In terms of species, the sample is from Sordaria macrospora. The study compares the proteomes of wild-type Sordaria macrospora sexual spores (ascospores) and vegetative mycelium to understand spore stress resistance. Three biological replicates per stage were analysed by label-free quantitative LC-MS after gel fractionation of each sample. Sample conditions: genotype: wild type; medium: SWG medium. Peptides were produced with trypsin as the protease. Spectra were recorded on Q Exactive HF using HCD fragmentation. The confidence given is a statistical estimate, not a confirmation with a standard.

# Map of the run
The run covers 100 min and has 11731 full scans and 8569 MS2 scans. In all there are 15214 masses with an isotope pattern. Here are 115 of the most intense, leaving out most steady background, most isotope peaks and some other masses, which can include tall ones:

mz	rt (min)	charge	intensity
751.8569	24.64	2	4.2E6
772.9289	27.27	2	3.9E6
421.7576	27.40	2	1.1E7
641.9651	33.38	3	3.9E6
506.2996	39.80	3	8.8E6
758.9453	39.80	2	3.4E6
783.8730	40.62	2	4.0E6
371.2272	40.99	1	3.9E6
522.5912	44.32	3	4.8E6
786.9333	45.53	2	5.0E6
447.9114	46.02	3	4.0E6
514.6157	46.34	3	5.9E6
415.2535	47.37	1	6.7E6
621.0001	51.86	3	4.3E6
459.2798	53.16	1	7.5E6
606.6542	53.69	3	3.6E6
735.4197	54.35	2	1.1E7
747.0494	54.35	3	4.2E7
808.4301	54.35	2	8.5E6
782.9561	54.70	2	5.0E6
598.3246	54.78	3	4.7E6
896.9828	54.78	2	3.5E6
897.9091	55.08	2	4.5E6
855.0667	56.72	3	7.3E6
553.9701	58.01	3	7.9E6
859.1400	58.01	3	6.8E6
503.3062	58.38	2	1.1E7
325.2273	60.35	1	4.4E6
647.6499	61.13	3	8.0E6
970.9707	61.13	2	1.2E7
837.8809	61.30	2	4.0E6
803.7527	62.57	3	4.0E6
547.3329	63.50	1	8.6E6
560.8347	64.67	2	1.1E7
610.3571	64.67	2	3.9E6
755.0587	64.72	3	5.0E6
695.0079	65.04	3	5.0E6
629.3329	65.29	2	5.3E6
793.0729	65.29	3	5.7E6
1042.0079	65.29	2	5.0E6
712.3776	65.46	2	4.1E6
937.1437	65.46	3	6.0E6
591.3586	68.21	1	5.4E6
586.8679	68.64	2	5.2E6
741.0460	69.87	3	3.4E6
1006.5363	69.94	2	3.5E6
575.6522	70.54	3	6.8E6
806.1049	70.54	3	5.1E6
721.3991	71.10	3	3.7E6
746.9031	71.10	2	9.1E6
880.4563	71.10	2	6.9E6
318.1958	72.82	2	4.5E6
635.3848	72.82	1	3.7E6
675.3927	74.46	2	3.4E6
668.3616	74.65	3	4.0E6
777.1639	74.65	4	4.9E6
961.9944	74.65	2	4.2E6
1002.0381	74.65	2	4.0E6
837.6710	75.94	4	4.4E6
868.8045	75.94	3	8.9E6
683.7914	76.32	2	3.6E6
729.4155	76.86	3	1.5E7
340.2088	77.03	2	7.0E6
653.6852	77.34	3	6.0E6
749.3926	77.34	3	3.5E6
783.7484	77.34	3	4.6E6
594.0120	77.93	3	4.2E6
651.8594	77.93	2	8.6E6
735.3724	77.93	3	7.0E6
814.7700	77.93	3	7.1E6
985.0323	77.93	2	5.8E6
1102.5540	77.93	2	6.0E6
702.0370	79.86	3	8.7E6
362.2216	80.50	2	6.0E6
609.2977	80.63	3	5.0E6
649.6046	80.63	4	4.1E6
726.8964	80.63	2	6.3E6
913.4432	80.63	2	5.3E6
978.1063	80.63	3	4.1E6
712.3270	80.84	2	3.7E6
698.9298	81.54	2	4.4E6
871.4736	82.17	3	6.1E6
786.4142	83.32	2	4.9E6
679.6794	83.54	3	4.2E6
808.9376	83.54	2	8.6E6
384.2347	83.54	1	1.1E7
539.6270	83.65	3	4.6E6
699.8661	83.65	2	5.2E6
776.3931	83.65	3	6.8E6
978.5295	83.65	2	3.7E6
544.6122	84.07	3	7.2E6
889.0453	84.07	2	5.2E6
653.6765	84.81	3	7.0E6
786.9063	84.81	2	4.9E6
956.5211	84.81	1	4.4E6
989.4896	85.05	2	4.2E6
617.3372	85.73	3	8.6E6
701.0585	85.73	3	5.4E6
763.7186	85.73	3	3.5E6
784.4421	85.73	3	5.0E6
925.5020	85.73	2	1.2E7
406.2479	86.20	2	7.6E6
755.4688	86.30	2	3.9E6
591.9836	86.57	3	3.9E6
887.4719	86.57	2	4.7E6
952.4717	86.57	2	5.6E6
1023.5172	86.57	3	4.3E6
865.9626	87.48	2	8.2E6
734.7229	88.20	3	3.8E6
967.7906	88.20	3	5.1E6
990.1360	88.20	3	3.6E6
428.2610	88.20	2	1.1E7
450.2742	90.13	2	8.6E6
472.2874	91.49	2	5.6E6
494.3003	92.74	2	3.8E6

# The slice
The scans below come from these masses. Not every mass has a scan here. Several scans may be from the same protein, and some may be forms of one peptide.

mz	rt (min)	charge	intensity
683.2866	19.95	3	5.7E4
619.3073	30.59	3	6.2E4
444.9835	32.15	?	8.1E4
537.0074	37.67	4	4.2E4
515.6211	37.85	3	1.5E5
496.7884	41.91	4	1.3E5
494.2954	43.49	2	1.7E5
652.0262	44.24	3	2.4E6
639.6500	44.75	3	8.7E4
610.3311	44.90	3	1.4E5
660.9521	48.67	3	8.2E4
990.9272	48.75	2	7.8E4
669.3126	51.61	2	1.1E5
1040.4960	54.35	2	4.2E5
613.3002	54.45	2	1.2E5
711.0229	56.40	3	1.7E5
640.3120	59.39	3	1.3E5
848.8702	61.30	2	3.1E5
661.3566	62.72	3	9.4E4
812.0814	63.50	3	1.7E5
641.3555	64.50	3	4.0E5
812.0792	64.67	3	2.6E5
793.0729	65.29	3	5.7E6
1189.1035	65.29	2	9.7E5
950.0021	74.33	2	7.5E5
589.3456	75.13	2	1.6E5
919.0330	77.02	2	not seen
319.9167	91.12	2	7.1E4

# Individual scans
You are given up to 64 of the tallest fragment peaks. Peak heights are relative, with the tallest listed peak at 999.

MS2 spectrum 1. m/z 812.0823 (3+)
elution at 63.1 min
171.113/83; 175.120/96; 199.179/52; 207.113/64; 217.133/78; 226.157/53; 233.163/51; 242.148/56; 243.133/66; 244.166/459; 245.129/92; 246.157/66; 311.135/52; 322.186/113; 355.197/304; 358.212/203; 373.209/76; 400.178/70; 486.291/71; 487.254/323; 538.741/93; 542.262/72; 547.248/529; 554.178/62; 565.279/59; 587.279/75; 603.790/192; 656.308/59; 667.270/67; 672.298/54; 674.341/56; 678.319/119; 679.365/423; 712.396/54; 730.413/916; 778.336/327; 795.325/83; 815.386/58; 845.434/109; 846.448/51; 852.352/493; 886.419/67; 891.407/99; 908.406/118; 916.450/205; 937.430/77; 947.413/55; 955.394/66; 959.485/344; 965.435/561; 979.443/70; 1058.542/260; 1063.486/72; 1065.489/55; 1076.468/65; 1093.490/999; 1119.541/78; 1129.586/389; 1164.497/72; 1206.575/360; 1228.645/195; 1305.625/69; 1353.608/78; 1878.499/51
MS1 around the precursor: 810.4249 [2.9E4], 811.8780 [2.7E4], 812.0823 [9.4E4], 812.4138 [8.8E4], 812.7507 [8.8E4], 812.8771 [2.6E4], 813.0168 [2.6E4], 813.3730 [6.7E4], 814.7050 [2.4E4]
Hits: {"NAIEHD[Carbamidomethyl]DIQIVAVNDPFIEPK": 0.25, "NAIEHDD[Carbamidomethyl]IQIVAVNDPFIEPK": 0.25, "NAIEH[Carbamidomethyl]DDIQIVAVNDPFIEPK": 0.15, "NAIE[Carbamidomethyl]HDDIQIVAVNDPFIEPK": 0.05}
Protein: Glyceraldehyde-3-phosphate dehydrogenase (GPD, Q8WZN0), if the peptide is right
Peak annotations (first sequence):
int VA	171.113
int PF-CO	217.133
y(2)-H2O	226.157
int IQ	242.148
int IE	243.133
y(2)	244.166
int PF	245.129
y(3)-H2O	355.197
int PFI	358.212
y(3)	373.209
y(4)	486.291
int PFIE	487.254
b(9)-NH3²⁺	538.741
b(9)²⁺	547.248
b(5)	565.279
b(10)²⁺	603.790
y(6)-H2O	712.396
y(6)	730.413
y(7)	845.434
b(7)	852.352
b(8)-H2O	947.413
y(8)	959.485
b(8)	965.435
y(9)	1058.542
a(9)	1065.489
b(9)-NH3	1076.468
b(9)	1093.490
y(10)	1129.586
b(10)	1206.575
y(11)	1228.645
b(11)	1305.625

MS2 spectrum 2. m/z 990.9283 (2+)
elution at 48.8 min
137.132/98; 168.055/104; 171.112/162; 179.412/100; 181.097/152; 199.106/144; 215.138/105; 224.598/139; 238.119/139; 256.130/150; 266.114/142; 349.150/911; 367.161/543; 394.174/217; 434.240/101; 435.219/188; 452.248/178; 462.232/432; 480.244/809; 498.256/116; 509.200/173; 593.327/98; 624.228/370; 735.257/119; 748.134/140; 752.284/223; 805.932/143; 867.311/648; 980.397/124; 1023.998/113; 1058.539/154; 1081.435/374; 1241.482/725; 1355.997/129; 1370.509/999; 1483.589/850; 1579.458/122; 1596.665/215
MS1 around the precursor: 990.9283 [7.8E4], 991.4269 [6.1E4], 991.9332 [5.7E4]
Hits: {"EGPTLIEC[Carbamidomethyl]TIDQDDC[Carbamidomethyl]SK": 0.99}
Protein: Pyruvate decarboxylase (SMACR_03633, A0A8S9A2M8)
Peak annotations:
int PT-CO	171.112
int PT-H2O	181.097
int PT	199.106
int TL	215.138
a(3)	256.130
b(3)-H2O	266.114
b(4)-H2O	367.161
y(3)	394.174
b(5)-H2O	480.244
b(5)	498.256
y(4)	509.200
b(6)-H2O	593.327
y(5)	624.228
y(6)-NH3	735.257
y(6)	752.284
y(7)	867.311
y(8)	980.397
y(9)	1081.435
y(10)	1241.482
y(11)	1370.509
y(12)	1483.589
y(13)	1596.665

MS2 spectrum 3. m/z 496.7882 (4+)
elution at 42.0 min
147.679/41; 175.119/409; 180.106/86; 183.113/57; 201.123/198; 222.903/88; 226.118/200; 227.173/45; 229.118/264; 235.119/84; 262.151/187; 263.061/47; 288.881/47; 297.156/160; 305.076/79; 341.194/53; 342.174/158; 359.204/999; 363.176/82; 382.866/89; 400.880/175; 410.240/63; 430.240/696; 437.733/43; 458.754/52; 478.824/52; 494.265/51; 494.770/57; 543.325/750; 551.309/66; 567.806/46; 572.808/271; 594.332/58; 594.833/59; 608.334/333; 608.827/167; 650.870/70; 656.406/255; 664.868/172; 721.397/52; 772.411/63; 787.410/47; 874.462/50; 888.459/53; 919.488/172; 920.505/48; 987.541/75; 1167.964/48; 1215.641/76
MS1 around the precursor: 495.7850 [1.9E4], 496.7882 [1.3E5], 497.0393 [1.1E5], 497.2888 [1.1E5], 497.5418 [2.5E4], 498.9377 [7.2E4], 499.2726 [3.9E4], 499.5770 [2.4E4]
Hits: {"IDLSKPHQPQALLLAPSR": 0.99}
Protein: RNA helicase (SMACR_03227, A0A8S8ZZ79)
Peak annotations:
y(1)	175.119
y(3)²⁺	180.106
a(2)	201.123
int QP	226.118
int LL	227.173
b(2)	229.118
int PH	235.119
y(2)	262.151
int PQA	297.156
y(3)-H2O	341.194
y(3)-NH3	342.174
y(3)	359.204
int PHQ	363.176
int PQAL	410.240
y(4)	430.240
y(5)	543.325
b(10)²⁺	572.808
b(11)²⁺	608.334
y(6)	656.406
b(12)²⁺	664.868
b(8)	919.488
b(11)	1215.641

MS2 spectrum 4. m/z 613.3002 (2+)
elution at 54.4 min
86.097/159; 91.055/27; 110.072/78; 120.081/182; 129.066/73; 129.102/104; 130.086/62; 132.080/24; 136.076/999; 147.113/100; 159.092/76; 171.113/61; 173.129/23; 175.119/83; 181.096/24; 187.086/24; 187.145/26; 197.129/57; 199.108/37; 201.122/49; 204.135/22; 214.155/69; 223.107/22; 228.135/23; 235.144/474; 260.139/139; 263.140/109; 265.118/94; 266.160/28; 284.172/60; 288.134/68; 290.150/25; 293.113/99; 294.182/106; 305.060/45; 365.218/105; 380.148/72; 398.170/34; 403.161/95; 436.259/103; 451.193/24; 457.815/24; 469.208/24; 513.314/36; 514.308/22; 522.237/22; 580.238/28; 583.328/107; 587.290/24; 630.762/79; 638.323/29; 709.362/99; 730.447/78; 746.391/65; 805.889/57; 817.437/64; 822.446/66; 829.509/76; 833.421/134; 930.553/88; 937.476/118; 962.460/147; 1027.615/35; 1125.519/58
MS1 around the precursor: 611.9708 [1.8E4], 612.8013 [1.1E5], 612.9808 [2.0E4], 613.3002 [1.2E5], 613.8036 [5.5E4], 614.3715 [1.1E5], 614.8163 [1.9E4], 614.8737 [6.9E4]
Hits: {"VYESYFAAFK picked at isotope +1": 0.99}
Protein: N-acetyltransferase domain-containing protein (SMACR_08145, A0A8S8ZEU4)
Peak annotations:
Imm-F	120.081
y(1)-H2O	129.102
y(1)-NH3	130.086
Imm-Y	136.076
y(1)	147.113
a(2)	235.144
b(2)	263.140
int YE-CO	265.118
int FAA	290.150
int YE	293.113
y(2)	294.182
y(3)	365.218
int YES	380.148
int SYF	398.170
y(4)	436.259
int SYFA	469.208
y(5)	583.328
y(6)	746.391
y(7)	833.421
y(8)	962.460
y(9)	1125.519

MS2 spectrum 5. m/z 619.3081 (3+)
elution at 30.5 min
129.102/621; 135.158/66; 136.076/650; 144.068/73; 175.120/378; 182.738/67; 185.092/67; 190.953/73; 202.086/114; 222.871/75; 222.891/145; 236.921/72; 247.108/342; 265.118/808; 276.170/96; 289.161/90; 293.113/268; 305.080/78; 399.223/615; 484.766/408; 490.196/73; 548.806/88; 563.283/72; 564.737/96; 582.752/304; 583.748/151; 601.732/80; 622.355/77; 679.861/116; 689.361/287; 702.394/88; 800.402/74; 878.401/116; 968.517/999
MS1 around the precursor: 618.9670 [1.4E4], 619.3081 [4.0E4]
Hits: no confident match

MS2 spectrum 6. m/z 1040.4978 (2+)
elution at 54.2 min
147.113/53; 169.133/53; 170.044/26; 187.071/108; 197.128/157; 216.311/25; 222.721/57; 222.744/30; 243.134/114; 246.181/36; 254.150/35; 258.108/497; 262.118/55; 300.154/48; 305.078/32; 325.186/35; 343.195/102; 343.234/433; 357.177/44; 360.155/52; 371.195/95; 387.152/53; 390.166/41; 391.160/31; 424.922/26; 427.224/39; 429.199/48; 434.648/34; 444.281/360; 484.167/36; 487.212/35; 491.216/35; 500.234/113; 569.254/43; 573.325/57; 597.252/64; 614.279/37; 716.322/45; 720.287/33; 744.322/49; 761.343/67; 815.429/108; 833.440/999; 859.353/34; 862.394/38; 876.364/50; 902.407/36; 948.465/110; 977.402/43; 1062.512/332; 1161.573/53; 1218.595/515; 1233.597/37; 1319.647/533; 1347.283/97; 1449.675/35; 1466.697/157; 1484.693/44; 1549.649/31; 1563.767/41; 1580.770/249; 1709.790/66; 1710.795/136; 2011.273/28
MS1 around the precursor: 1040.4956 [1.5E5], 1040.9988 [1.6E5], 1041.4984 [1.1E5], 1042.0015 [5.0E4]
Hits: {"AGEIENFTGVNDPYETPVK": 0.99}
Protein: Sulfate adenylyltransferase (MET3, A0A8S8ZFK8)
Peak annotations:
y(1)	147.113
int PV-CO	169.133
int GE	187.071
int PV	197.128
int EI	243.134
y(2)	246.181
b(3)	258.108
int NF	262.118
int GEI	300.154
a(4)	343.195
y(3)	343.234
int IEN	357.177
b(4)	371.195
int PYE	390.166
int ENF	391.160
int GEIE	429.199
y(4)	444.281
int PYET	491.216
b(5)	500.234
y(5)	573.325
b(6)-NH3	597.252
b(6)	614.279
b(7)-NH3	744.322
b(7)	761.343
y(7)-H2O	815.429
y(7)	833.440
b(8)	862.394
y(8)	948.465
y(9)	1062.512
y(10)	1161.573
y(11)	1218.595
y(12)	1319.647
y(13)-NH3	1449.675
y(14)	1580.770
y(15)	1709.790

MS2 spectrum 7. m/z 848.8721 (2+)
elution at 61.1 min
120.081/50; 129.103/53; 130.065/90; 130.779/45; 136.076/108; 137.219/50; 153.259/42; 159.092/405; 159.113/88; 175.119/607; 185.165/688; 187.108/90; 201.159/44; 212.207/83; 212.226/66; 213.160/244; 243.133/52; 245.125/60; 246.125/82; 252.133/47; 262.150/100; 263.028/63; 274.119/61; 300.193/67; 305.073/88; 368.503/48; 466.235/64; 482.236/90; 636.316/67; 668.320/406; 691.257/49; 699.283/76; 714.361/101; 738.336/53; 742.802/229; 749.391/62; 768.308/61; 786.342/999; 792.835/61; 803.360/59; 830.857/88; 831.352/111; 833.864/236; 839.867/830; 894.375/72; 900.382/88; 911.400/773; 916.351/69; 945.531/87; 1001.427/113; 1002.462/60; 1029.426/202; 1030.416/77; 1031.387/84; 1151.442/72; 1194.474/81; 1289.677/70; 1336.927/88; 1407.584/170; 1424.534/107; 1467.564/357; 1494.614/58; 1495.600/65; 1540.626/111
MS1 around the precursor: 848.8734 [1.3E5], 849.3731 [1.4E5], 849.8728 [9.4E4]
Hits: {"LVSWYDNEWGYSR, carrying a sodium ion in place of a proton (+21.982 Da) at an undetermined site": 0.90}
Protein: Glyceraldehyde-3-phosphate dehydrogenase (GPD, Q8WZN0)
Peak annotations:
Imm-Y	136.076
Imm-W	159.092
int VS-CO	159.113
y(1)	175.119
a(2)	185.165
int VS	187.108
b(2)	213.160
y(2)-NH3	245.125
int SW-CO	246.125
y(2)	262.150
int SW	274.119
b(3)	300.193
y(4)	482.236
y(5)	668.320
y(10)²⁺	699.283
y(11)²⁺	742.802
b(6)	786.342
precursor-H2O²⁺	839.867
y(7)-NH3	894.375
b(7)	900.382
y(7)	911.400
a(8)	1001.427
b(8)	1029.426
y(8)-NH3	1031.387
y(11)-NH3	1467.564

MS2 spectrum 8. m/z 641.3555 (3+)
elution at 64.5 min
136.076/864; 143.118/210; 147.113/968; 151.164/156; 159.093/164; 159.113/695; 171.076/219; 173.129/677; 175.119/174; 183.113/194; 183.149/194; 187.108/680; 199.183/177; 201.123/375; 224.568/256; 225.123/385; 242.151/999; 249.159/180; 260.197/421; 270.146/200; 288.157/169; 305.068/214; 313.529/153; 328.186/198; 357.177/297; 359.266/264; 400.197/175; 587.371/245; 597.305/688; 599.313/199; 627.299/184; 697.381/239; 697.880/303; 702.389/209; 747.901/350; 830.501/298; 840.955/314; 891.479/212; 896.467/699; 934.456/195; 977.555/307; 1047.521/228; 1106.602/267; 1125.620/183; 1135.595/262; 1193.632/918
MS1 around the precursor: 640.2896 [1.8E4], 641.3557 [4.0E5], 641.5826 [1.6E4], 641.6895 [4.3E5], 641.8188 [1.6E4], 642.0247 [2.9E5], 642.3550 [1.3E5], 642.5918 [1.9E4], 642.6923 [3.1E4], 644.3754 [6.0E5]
Hits: {"LQSVTSLSEFKDLDVLK": 0.99}
Protein: N-acetyltransferase domain-containing protein (SMACR_01258, A0A8S8ZUM6)
Peak annotations:
y(1)	147.113
int SV-CO	159.113
int VT-CO	173.129
int VT-H2O	183.113
int SV	187.108
int VT	201.123
b(2)-NH3	225.123
b(2)	242.151
y(2)	260.197
int SVT-H2O	270.146
int SVT	288.157
int LDV	328.186
y(3)	359.266
y(5)	587.371
b(6)-NH3	599.313
y(12)²⁺	697.381
y(12)²⁺ 13C	697.880
y(13)²⁺	747.901
y(7)	830.501
y(15)²⁺	840.955
y(16)-NH3²⁺	896.467
y(8)	977.555
y(9)	1106.602
y(10)	1193.632

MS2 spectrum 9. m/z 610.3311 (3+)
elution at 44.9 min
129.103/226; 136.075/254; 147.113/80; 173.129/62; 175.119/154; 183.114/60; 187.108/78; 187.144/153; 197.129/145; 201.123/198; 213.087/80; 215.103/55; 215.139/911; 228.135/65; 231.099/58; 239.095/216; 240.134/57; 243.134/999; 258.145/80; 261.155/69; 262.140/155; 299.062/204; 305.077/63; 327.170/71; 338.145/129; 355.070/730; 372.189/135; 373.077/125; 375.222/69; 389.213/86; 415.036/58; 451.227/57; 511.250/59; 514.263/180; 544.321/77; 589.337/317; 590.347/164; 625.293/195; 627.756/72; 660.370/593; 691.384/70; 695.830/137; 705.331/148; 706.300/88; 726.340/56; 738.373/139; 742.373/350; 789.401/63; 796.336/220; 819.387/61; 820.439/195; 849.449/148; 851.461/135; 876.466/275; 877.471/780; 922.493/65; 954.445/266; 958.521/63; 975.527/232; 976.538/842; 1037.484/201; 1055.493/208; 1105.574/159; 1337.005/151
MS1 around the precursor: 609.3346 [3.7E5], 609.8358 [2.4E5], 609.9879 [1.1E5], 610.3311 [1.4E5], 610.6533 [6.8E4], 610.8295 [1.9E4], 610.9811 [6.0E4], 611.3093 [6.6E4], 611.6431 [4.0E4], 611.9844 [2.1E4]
Hits: no peptide assigned

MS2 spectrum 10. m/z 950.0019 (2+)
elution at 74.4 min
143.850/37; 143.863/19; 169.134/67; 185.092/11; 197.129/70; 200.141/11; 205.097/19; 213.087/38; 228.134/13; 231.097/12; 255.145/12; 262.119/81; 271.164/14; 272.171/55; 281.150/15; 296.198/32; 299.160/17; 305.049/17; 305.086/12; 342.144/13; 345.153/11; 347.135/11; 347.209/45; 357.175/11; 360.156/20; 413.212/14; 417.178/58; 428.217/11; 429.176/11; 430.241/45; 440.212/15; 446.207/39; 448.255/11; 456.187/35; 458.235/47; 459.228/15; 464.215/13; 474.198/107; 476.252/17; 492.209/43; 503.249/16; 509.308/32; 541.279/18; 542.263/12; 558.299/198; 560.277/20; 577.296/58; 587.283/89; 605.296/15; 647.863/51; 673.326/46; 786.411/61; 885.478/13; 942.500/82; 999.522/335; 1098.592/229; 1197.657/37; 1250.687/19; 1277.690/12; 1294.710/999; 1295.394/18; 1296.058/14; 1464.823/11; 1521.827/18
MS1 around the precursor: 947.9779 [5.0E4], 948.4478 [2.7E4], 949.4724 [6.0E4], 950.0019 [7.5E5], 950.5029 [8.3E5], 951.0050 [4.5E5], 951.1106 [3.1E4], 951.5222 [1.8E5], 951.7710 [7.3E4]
Hits: {"ETFGGLPVVGGVLDQGTPR": 0.99}
Protein: FAD/NAD(P)-binding domain-containing protein (SMACR_07747, A0A8S8ZJ76)
Peak annotations:
int PV-CO	169.134
int PV	197.129
int FG	205.097
b(2)-H2O	213.087
int GGL	228.134
b(2)	231.097
y(2)-NH3	255.145
int FGG	262.119
y(2)	272.171
int PVV	296.198
int LDQ	357.175
b(3)-H2O	360.156
y(4)-NH3	413.212
b(4)-H2O	417.178
y(4)	430.241
a(5)	464.215
b(5)-H2O	474.198
b(5)	492.209
int PVVGGV	509.308
y(5)-NH3	541.279
y(5)	558.299
a(6)	577.296
b(6)-H2O	587.283
b(6)	605.296
y(13)²⁺	647.863
y(6)	673.326
y(7)	786.411
y(8)	885.478
y(9)	942.500
y(10)	999.522
y(11)	1098.592
y(12)	1197.657
y(13)-NH3	1277.690
y(13)	1294.710
y(15)	1464.823
y(16)	1521.827

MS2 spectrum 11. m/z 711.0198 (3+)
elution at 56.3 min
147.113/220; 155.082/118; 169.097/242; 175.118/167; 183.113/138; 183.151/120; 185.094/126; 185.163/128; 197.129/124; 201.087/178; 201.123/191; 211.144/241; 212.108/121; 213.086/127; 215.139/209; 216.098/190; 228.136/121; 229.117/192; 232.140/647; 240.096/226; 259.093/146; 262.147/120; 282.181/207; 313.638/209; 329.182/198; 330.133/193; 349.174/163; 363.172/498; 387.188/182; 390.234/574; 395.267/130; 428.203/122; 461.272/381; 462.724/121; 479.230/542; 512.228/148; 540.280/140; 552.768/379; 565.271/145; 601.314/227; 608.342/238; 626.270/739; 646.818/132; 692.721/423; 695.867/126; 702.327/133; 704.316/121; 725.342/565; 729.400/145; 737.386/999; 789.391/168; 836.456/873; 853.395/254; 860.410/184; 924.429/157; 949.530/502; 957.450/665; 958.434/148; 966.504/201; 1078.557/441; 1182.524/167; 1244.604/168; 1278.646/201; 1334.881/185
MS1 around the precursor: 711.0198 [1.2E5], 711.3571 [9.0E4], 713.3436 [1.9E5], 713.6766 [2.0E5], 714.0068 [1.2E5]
Hits: {"VHGM[Oxidation]ANVQAEELVEFASGVK": 0.99}
Protein: ATP synthase subunit alpha (SMACR_05959, A0A8S8ZW40)
Peak annotations:
y(1)	147.113
int AE	201.087
int VE-CO	201.123
int ASG	216.098
int VE	229.117
int EE	259.093
b(6)²⁺	313.638
b(7)²⁺	363.172
y(4)	390.234
y(5)	461.272
b(9)²⁺	462.724
b(5)	512.228
y(6)	608.342
b(6)	626.270
b(7)	725.342
y(7)	737.386
y(8)	836.456
b(8)	853.395
b(9)	924.429
y(9)	949.530
y(10)	1078.557
b(11)	1182.524
y(12)	1278.646

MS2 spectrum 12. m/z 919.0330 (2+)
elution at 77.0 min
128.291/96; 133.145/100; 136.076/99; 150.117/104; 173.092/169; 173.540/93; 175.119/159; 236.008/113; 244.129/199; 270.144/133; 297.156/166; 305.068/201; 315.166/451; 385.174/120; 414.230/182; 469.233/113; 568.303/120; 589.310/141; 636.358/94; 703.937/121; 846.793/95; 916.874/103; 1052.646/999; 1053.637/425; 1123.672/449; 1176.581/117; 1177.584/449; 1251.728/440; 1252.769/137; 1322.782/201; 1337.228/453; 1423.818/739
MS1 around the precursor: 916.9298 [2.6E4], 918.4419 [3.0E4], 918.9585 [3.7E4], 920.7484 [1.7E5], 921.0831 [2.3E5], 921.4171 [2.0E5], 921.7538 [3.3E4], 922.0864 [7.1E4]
Hits: {"TAAAVTAQAPVLVENLLR": 0.99}
Protein: FAD/NAD(P)-binding domain-containing protein (SMACR_07747, A0A8S8ZJ76)
Peak annotations:
b(2)	173.092
y(1)	175.119
b(3)	244.129
b(4)-H2O	297.156
b(4)	315.166
b(5)	414.230
b(7)-H2O	568.303
y(9)	1052.646
y(10)	1123.672
y(11)	1251.728
y(12)	1322.782
y(13)	1423.818

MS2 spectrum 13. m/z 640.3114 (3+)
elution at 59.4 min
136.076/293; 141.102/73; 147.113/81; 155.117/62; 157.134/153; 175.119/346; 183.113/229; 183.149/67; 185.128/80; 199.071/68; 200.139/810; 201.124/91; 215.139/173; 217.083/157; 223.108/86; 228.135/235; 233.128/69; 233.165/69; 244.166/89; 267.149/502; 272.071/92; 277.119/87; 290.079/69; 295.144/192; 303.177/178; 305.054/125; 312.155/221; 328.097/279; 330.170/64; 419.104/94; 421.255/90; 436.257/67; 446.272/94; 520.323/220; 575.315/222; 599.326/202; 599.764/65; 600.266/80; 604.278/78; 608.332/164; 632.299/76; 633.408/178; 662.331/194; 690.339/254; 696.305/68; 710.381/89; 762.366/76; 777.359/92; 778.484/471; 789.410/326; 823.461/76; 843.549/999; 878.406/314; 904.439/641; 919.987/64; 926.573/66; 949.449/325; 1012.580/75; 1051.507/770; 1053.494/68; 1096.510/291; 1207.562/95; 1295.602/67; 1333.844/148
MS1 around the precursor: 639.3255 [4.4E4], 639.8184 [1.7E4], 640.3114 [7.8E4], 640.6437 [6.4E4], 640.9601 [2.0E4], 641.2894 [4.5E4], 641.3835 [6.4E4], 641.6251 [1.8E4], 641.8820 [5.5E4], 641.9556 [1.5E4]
Hits: {"FFESLAQFATDEEEKK": 0.99}
Protein: assimilatory sulfite reductase (NADPH) (SMACR_00661, A0A8S8ZWQ2)
Peak annotations:
y(1)	147.113
y(4)²⁺	267.149
b(2)	295.144
y(10)-NH3²⁺	604.278
y(5)	662.331
y(6)	777.359
y(7)	878.406
y(8)	949.449
y(9)	1096.510
y(11)	1295.602

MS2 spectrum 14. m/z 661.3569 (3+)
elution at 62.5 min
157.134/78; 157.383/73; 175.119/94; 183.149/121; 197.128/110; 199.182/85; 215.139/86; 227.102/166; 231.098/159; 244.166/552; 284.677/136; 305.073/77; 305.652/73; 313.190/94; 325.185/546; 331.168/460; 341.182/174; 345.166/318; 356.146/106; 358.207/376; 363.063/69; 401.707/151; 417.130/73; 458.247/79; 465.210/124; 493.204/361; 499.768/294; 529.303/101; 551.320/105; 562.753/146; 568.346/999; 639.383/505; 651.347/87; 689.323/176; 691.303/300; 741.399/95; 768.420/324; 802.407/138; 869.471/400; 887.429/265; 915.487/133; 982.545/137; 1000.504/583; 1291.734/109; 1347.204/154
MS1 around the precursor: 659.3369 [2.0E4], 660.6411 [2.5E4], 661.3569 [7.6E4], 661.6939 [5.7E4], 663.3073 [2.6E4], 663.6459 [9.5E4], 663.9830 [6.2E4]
Hits: {"[Formyl]-VAPEEHPVLLTEAPINPK": 0.85}
Protein: Actin (SMACR_04416, A0A8S8ZT67)
Peak annotations:
int PV	197.128
int LT	215.139
int PE	227.102
int TE	231.098
y(2)	244.166
y(5)²⁺	284.677
int PIN	325.185
y(3)-NH3	341.182
int PEE	356.146
y(3)	358.207
int PEEH	493.204
y(5)-NH3	551.320
y(5)	568.346
y(6)	639.383
int PEEHPV	689.323
b(6)	691.303
y(7)	768.420
y(8)	869.471
b(8)	887.429
y(9)	982.545
b(9)	1000.504

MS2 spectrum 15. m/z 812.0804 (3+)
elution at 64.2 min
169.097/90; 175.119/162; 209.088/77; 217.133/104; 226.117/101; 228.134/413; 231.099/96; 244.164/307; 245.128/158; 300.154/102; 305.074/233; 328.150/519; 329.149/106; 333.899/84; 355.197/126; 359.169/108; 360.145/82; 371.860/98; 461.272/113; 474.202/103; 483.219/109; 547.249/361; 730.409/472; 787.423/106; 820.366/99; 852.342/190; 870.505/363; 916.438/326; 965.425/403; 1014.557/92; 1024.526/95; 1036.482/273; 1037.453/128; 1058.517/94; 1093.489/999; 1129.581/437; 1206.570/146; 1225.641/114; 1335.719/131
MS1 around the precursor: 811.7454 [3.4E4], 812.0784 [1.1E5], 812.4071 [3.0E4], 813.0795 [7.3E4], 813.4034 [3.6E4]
Hits: {"NAIEH[Carbamidomethyl]DDIQIVAVNDPFIEPK": 0.15, "NAIEHD[Carbamidomethyl]DIQIVAVNDPFIEPK": 0.05, "NAIEHDD[Carbamidomethyl]IQIVAVNDPFIEPK": 0.05, "NAIE[Carbamidomethyl]HDDIQIVAVNDPFIEPK": 0.05}
Protein: Glyceraldehyde-3-phosphate dehydrogenase (GPD, Q8WZN0), if the peptide is right
Peak annotations (first sequence):
int PF-CO	217.133
y(2)	244.164
int PF	245.128
y(3)-H2O	355.197
b(8)²⁺	483.219
b(9)²⁺	547.249
y(6)	730.409
b(7)	852.342
b(8)	965.425
b(9)	1093.489
y(10)	1129.581
b(10)	1206.570

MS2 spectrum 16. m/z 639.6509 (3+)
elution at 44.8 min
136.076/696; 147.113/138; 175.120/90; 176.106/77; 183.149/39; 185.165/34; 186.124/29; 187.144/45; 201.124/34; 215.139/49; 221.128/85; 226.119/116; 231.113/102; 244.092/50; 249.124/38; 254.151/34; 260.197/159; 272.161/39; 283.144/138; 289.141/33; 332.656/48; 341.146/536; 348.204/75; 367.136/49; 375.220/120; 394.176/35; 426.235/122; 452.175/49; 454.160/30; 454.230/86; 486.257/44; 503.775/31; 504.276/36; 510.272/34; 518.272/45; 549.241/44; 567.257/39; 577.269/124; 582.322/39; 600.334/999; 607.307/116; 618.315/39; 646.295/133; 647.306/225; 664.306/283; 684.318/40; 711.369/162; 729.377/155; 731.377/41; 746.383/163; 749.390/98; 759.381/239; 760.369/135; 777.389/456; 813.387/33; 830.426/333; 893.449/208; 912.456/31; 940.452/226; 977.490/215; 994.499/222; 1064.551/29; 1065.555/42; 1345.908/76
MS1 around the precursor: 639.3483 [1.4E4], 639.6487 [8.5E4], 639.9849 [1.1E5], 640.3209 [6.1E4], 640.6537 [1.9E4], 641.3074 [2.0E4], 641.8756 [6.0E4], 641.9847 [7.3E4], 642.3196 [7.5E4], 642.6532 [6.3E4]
Hits: {"PLHNDSLYFTEPQDLK": 0.99}
Protein: Acyltransferase MbtK/IucB-like conserved domain-containing protein (SMACR_07440, A0A8S8ZIL9)
Peak annotations:
Imm-Y	136.076
y(1)	147.113
a(2)	183.149
int SL	201.124
int FT-CO	221.128
int PQ	226.119
int FT-H2O	231.113
int QD	244.092
int FT	249.124
y(2)	260.197
b(5)²⁺	289.141
b(6)²⁺	332.656
int PQD	341.146
b(3)	348.204
int HND	367.136
y(3)	375.220
int PQDL	454.230
y(4)-NH3	486.257
b(5)	577.269
y(5)-H2O	582.322
y(5)	600.334
y(10)-H2O²⁺	618.315
b(6)-H2O	646.295
b(6)	664.306
y(6)-H2O	711.369
y(6)	729.377
a(7)	749.390
b(7)-H2O	759.381
b(7)-NH3	760.369
b(7)	777.389
y(7)	830.426
a(8)	912.456
b(8)	940.452
y(8)	977.490

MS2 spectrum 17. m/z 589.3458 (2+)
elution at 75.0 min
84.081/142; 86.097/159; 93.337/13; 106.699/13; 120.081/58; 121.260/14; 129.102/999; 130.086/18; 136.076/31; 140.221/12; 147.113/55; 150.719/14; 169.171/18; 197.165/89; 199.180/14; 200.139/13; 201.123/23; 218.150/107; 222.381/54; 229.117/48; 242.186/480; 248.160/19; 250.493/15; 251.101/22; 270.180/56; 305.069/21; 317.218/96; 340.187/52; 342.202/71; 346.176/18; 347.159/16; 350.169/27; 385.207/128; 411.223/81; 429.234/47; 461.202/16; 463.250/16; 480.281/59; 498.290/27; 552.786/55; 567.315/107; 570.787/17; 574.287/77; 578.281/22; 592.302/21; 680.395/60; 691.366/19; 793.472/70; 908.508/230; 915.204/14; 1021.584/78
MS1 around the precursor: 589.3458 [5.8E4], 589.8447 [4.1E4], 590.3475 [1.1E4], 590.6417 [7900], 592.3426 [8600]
Hits: {"[Carbamidomethyl]-VLDLISYVAK": 0.90}
Protein: Glyceraldehyde-3-phosphate dehydrogenase (GPD, Q8WZN0)
Peak annotations:
Imm-K-NH3	84.081
Imm-L/I	86.097
a(1)	129.102
y(1)-NH3	130.086
Imm-Y	136.076
y(1)	147.113
y(2)-H2O	200.139
y(2)-NH3	201.123
y(2)	218.150
int LD	229.117
a(2)	242.186
int SY	251.101
b(2)	270.180
y(3)	317.218
int LDL	342.202
int SYV	350.169
b(3)	385.207
int DLIS	429.234
y(4)-NH3	463.250
y(4)	480.281
b(4)	498.290
y(5)	567.315
y(6)	680.395
y(7)	793.472
y(8)	908.508
y(9)	1021.584

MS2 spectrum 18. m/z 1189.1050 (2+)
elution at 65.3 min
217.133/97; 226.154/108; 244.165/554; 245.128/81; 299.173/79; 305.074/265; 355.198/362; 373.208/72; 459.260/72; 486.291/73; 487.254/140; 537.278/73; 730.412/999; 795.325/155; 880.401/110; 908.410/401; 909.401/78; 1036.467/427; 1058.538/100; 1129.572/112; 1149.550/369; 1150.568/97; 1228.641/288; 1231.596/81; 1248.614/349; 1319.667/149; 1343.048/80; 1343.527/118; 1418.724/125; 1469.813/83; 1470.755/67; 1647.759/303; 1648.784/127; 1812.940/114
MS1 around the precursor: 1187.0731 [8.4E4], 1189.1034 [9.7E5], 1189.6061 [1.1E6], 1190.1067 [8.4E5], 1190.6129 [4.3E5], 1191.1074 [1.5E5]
Hits: {"NAIEHDDIQIVAVNDPFIEPK": 0.99}
Protein: Glyceraldehyde-3-phosphate dehydrogenase (GPD, Q8WZN0)
Peak annotations:
int PF-CO	217.133
y(2)-H2O	226.154
y(2)	244.165
int PF	245.128
b(3)	299.173
y(3)-H2O	355.198
y(3)	373.208
y(4)	486.291
int PFIE	487.254
y(6)	730.412
b(7)	795.325
b(8)	908.410
b(9)	1036.467
b(10)	1149.550
b(11)-NH3	1231.596
b(11)	1248.614
b(12)	1319.667
b(13)	1418.724
y(16)	1812.940

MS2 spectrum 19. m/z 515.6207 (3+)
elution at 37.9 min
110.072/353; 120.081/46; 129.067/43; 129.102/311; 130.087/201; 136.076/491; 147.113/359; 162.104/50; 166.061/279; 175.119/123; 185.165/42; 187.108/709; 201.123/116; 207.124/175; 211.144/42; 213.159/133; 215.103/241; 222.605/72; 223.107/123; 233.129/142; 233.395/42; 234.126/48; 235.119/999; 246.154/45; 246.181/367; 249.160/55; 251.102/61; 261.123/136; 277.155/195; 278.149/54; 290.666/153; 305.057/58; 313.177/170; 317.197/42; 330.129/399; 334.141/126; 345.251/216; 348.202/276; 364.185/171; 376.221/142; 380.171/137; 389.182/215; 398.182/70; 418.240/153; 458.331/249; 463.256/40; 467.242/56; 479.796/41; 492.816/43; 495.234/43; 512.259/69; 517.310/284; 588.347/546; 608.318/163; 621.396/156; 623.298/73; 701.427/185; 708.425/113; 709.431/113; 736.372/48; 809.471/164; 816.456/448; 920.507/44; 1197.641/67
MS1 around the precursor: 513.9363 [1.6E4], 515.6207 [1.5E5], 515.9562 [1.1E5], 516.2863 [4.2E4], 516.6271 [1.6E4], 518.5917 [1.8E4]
Hits: {"LPHPYQTSYLVVK": 0.99}
Protein: Acyltransferase MbtK/IucB-like conserved domain-containing protein (SMACR_07440, A0A8S8ZIL9)
Peak annotations:
Imm-H	110.072
y(1)-H2O	129.102
y(1)-NH3	130.087
Imm-Y	136.076
y(1)	147.113
b(2)	211.144
y(2)	246.181
y(3)	345.251
b(3)	348.202
int SYL	364.185
int YLV	376.221
int PYQ	389.182
int HPY	398.182
y(4)	458.331
int SYLV	463.256
int PHPY	495.234
b(5)	608.318
y(5)	621.396
y(6)	708.425
b(6)	736.372
y(7)	809.471
y(8)-NH3	920.507
y(10)	1197.641

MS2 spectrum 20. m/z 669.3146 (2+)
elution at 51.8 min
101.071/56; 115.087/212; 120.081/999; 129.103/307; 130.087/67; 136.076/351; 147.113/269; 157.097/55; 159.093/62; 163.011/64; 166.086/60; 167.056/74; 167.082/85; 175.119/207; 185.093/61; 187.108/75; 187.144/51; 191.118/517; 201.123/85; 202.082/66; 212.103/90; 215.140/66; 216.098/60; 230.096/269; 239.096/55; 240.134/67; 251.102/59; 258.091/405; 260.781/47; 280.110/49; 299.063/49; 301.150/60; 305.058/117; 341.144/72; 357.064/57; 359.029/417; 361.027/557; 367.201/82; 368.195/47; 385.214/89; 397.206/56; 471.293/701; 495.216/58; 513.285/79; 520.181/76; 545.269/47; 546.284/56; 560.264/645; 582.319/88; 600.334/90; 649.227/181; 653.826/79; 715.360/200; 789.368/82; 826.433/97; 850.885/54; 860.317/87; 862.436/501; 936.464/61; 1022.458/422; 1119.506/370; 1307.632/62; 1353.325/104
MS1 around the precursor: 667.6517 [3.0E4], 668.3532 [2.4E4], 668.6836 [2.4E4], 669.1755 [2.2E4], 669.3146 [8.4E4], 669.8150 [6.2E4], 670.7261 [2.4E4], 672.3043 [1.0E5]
Hits: {"AFPC[Carbamidomethyl]FDEPNLK": 0.99}
Protein: Leukotriene A-4 hydrolase homolog (SMACR_09169, A0A8S9A0X3)
Peak annotations:
Imm-F	120.081
y(1)-H2O	129.103
y(1)-NH3	130.087
y(1)	147.113
a(2)	191.118
int PN	212.103
int PC[Carbamidomethyl]-CO	230.096
int PC[Carbamidomethyl]	258.091
int EPN	341.144
y(4)	471.293
y(9)²⁺	560.264
y(5)-H2O	582.319
y(5)	600.334
int PC[Carbamidomethyl]FDE	649.227
y(6)	715.360
y(7)	862.436
y(8)	1022.458
y(9)	1119.506

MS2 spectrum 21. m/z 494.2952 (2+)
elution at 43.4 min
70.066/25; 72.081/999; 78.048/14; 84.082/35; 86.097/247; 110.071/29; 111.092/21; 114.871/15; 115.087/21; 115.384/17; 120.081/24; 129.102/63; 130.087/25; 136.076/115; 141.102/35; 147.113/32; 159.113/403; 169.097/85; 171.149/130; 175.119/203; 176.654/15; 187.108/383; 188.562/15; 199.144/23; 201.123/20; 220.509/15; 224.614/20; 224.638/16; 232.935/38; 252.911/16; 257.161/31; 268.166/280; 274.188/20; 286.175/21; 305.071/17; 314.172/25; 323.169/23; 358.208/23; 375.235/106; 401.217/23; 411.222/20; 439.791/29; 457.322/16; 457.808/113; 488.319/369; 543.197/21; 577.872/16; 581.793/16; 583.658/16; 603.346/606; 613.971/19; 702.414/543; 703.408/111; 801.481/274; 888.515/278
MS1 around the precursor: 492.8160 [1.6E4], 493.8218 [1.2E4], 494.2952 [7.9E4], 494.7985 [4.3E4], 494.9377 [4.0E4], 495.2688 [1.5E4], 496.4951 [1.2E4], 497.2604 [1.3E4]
Hits: not identified

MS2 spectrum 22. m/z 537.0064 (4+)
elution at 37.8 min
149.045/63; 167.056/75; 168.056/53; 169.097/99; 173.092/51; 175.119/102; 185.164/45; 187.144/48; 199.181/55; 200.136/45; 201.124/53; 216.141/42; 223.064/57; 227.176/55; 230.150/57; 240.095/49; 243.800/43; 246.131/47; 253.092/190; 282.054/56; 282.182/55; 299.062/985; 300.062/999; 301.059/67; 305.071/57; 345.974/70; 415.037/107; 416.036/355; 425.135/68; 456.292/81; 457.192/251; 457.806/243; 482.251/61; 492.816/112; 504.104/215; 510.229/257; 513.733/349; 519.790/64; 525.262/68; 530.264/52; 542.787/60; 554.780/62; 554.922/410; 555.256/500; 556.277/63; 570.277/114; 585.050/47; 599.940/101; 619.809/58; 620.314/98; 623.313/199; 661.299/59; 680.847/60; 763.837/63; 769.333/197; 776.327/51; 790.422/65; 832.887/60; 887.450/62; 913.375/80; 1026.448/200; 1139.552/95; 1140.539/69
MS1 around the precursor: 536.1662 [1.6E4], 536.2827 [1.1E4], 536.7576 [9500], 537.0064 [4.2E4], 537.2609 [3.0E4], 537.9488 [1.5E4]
Hits: no peptide assigned

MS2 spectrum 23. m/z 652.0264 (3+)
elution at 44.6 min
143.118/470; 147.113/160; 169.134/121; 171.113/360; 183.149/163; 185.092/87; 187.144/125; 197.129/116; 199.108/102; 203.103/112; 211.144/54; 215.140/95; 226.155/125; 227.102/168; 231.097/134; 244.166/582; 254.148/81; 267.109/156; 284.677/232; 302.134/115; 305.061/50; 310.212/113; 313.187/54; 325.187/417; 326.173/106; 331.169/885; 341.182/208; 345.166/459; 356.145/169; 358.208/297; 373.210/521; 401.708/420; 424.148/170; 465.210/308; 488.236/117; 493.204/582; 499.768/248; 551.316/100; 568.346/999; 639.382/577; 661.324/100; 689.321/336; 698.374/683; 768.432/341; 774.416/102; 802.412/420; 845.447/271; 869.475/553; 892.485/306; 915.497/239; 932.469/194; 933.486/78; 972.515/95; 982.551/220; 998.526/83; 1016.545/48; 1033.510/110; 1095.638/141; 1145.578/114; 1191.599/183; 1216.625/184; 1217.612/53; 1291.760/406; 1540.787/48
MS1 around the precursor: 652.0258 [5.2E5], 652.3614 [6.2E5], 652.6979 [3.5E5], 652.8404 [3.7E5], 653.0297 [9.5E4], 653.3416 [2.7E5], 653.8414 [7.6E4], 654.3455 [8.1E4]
Relative to scan 14, this peptide measures about 27.99 Da lighter. The peaks in common include scan 14's y(2), y(3), y(5), y(5)²⁺, y(6), y(7), y(8) and y(9). Moved by the same mass: that scan's b(9) to 972.515.
Hits: {"VAPEEHPVLLTEAPINPK": 0.99}
Protein: Actin (SMACR_04416, A0A8S8ZT67)
Peak annotations:
a(2)	143.118
y(1)	147.113
b(2)	171.113
y(2)-H2O	226.155
y(2)	244.166
y(5)²⁺	284.677
int TEA	302.134
int PVL	310.212
int PIN	325.187
y(3)-NH3	341.182
int PEE	356.145
y(3)	358.208
int PEEH	493.204
y(5)-NH3	551.316
y(5)	568.346
y(6)	639.382
int PEEHPV	689.321
y(7)	768.432
y(8)	869.475
y(16)²⁺	892.485
b(9)	972.515
y(9)	982.551
y(10)	1095.638
y(12)	1291.760

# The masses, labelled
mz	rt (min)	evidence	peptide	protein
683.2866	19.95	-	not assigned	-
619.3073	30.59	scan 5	not assigned	-
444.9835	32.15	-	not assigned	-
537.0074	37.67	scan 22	not assigned	-
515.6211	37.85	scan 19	LPHPYQTSYLVVK	Acyltransferase MbtK/IucB-like conserved domain-containing protein (A0A8S8ZIL9)
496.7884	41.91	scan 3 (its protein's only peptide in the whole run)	IDLSKPHQPQALLLAPSR	RNA helicase (A0A8S8ZZ79) (rests on one peptide)
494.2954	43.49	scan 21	not assigned	-
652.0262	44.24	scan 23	VAPEEHPVLLTEAPINPK	Actin (A0A8S8ZT67)
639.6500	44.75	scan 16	PLHNDSLYFTEPQDLK	Acyltransferase MbtK/IucB-like conserved domain-containing protein (A0A8S8ZIL9)
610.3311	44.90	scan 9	not assigned	-
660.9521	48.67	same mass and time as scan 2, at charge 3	EGPTLIEC[Carbamidomethyl]TIDQDDC[Carbamidomethyl]SK	Pyruvate decarboxylase (A0A8S9A2M8)
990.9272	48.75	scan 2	EGPTLIEC[Carbamidomethyl]TIDQDDC[Carbamidomethyl]SK	Pyruvate decarboxylase (A0A8S9A2M8)
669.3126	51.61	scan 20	AFPC[Carbamidomethyl]FDEPNLK	Leukotriene A-4 hydrolase homolog (A0A8S9A0X3)
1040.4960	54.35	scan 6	AGEIENFTGVNDPYETPVK	MET3
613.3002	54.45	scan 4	VYESYFAAFK picked at isotope +1	N-acetyltransferase domain-containing protein (A0A8S8ZEU4)
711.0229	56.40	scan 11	VHGM[Oxidation]ANVQAEELVEFASGVK	ATP synthase subunit alpha (A0A8S8ZW40)
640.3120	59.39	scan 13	FFESLAQFATDEEEKK	assimilatory sulfite reductase (NADPH) (A0A8S8ZWQ2)
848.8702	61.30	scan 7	LVSWYDNEWGYSR with a sodium ion in place of a proton (+21.982 Da); the site is not settled	GPD
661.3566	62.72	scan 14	[Formyl]-VAPEEHPVLLTEAPINPK	Actin (A0A8S8ZT67)
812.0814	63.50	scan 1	NAIEHD[Carbamidomethyl]DIQIVAVNDPFIEPK (only a guess)	GPD, if the peptide is right
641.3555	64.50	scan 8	LQSVTSLSEFKDLDVLK	N-acetyltransferase domain-containing protein (A0A8S8ZUM6)
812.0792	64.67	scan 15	NAIEH[Carbamidomethyl]DDIQIVAVNDPFIEPK (only a guess)	GPD, if the peptide is right
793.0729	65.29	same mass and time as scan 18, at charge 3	NAIEHDDIQIVAVNDPFIEPK	GPD
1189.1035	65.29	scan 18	NAIEHDDIQIVAVNDPFIEPK	GPD
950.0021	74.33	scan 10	ETFGGLPVVGGVLDQGTPR	FAD/NAD(P)-binding domain-containing protein (A0A8S8ZJ76)
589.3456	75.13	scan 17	[Carbamidomethyl]-VLDLISYVAK	GPD
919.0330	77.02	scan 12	TAAAVTAQAPVLVENLLR	FAD/NAD(P)-binding domain-containing protein (A0A8S8ZJ76)
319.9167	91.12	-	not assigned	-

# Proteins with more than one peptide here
- Scans 7, 17 and 18: 3 peptides of Glyceraldehyde-3-phosphate dehydrogenase (GPD, Q8WZN0). These scans cover residues 20-40, 309-321 and 323-332 of its 338 residues. Scans 1 and 15 may belong here too.
- Scans 10 and 12: 2 peptides of FAD/NAD(P)-binding domain-containing protein (SMACR_07747, A0A8S8ZJ76). These scans cover residues 357-374 and 413-431 of its 463 residues.
- Scans 16 and 19: 2 peptides of Acyltransferase MbtK/IucB-like conserved domain-containing protein (SMACR_07440, A0A8S8ZIL9). These scans cover residues 22-34 and 57-72 of its 447 residues.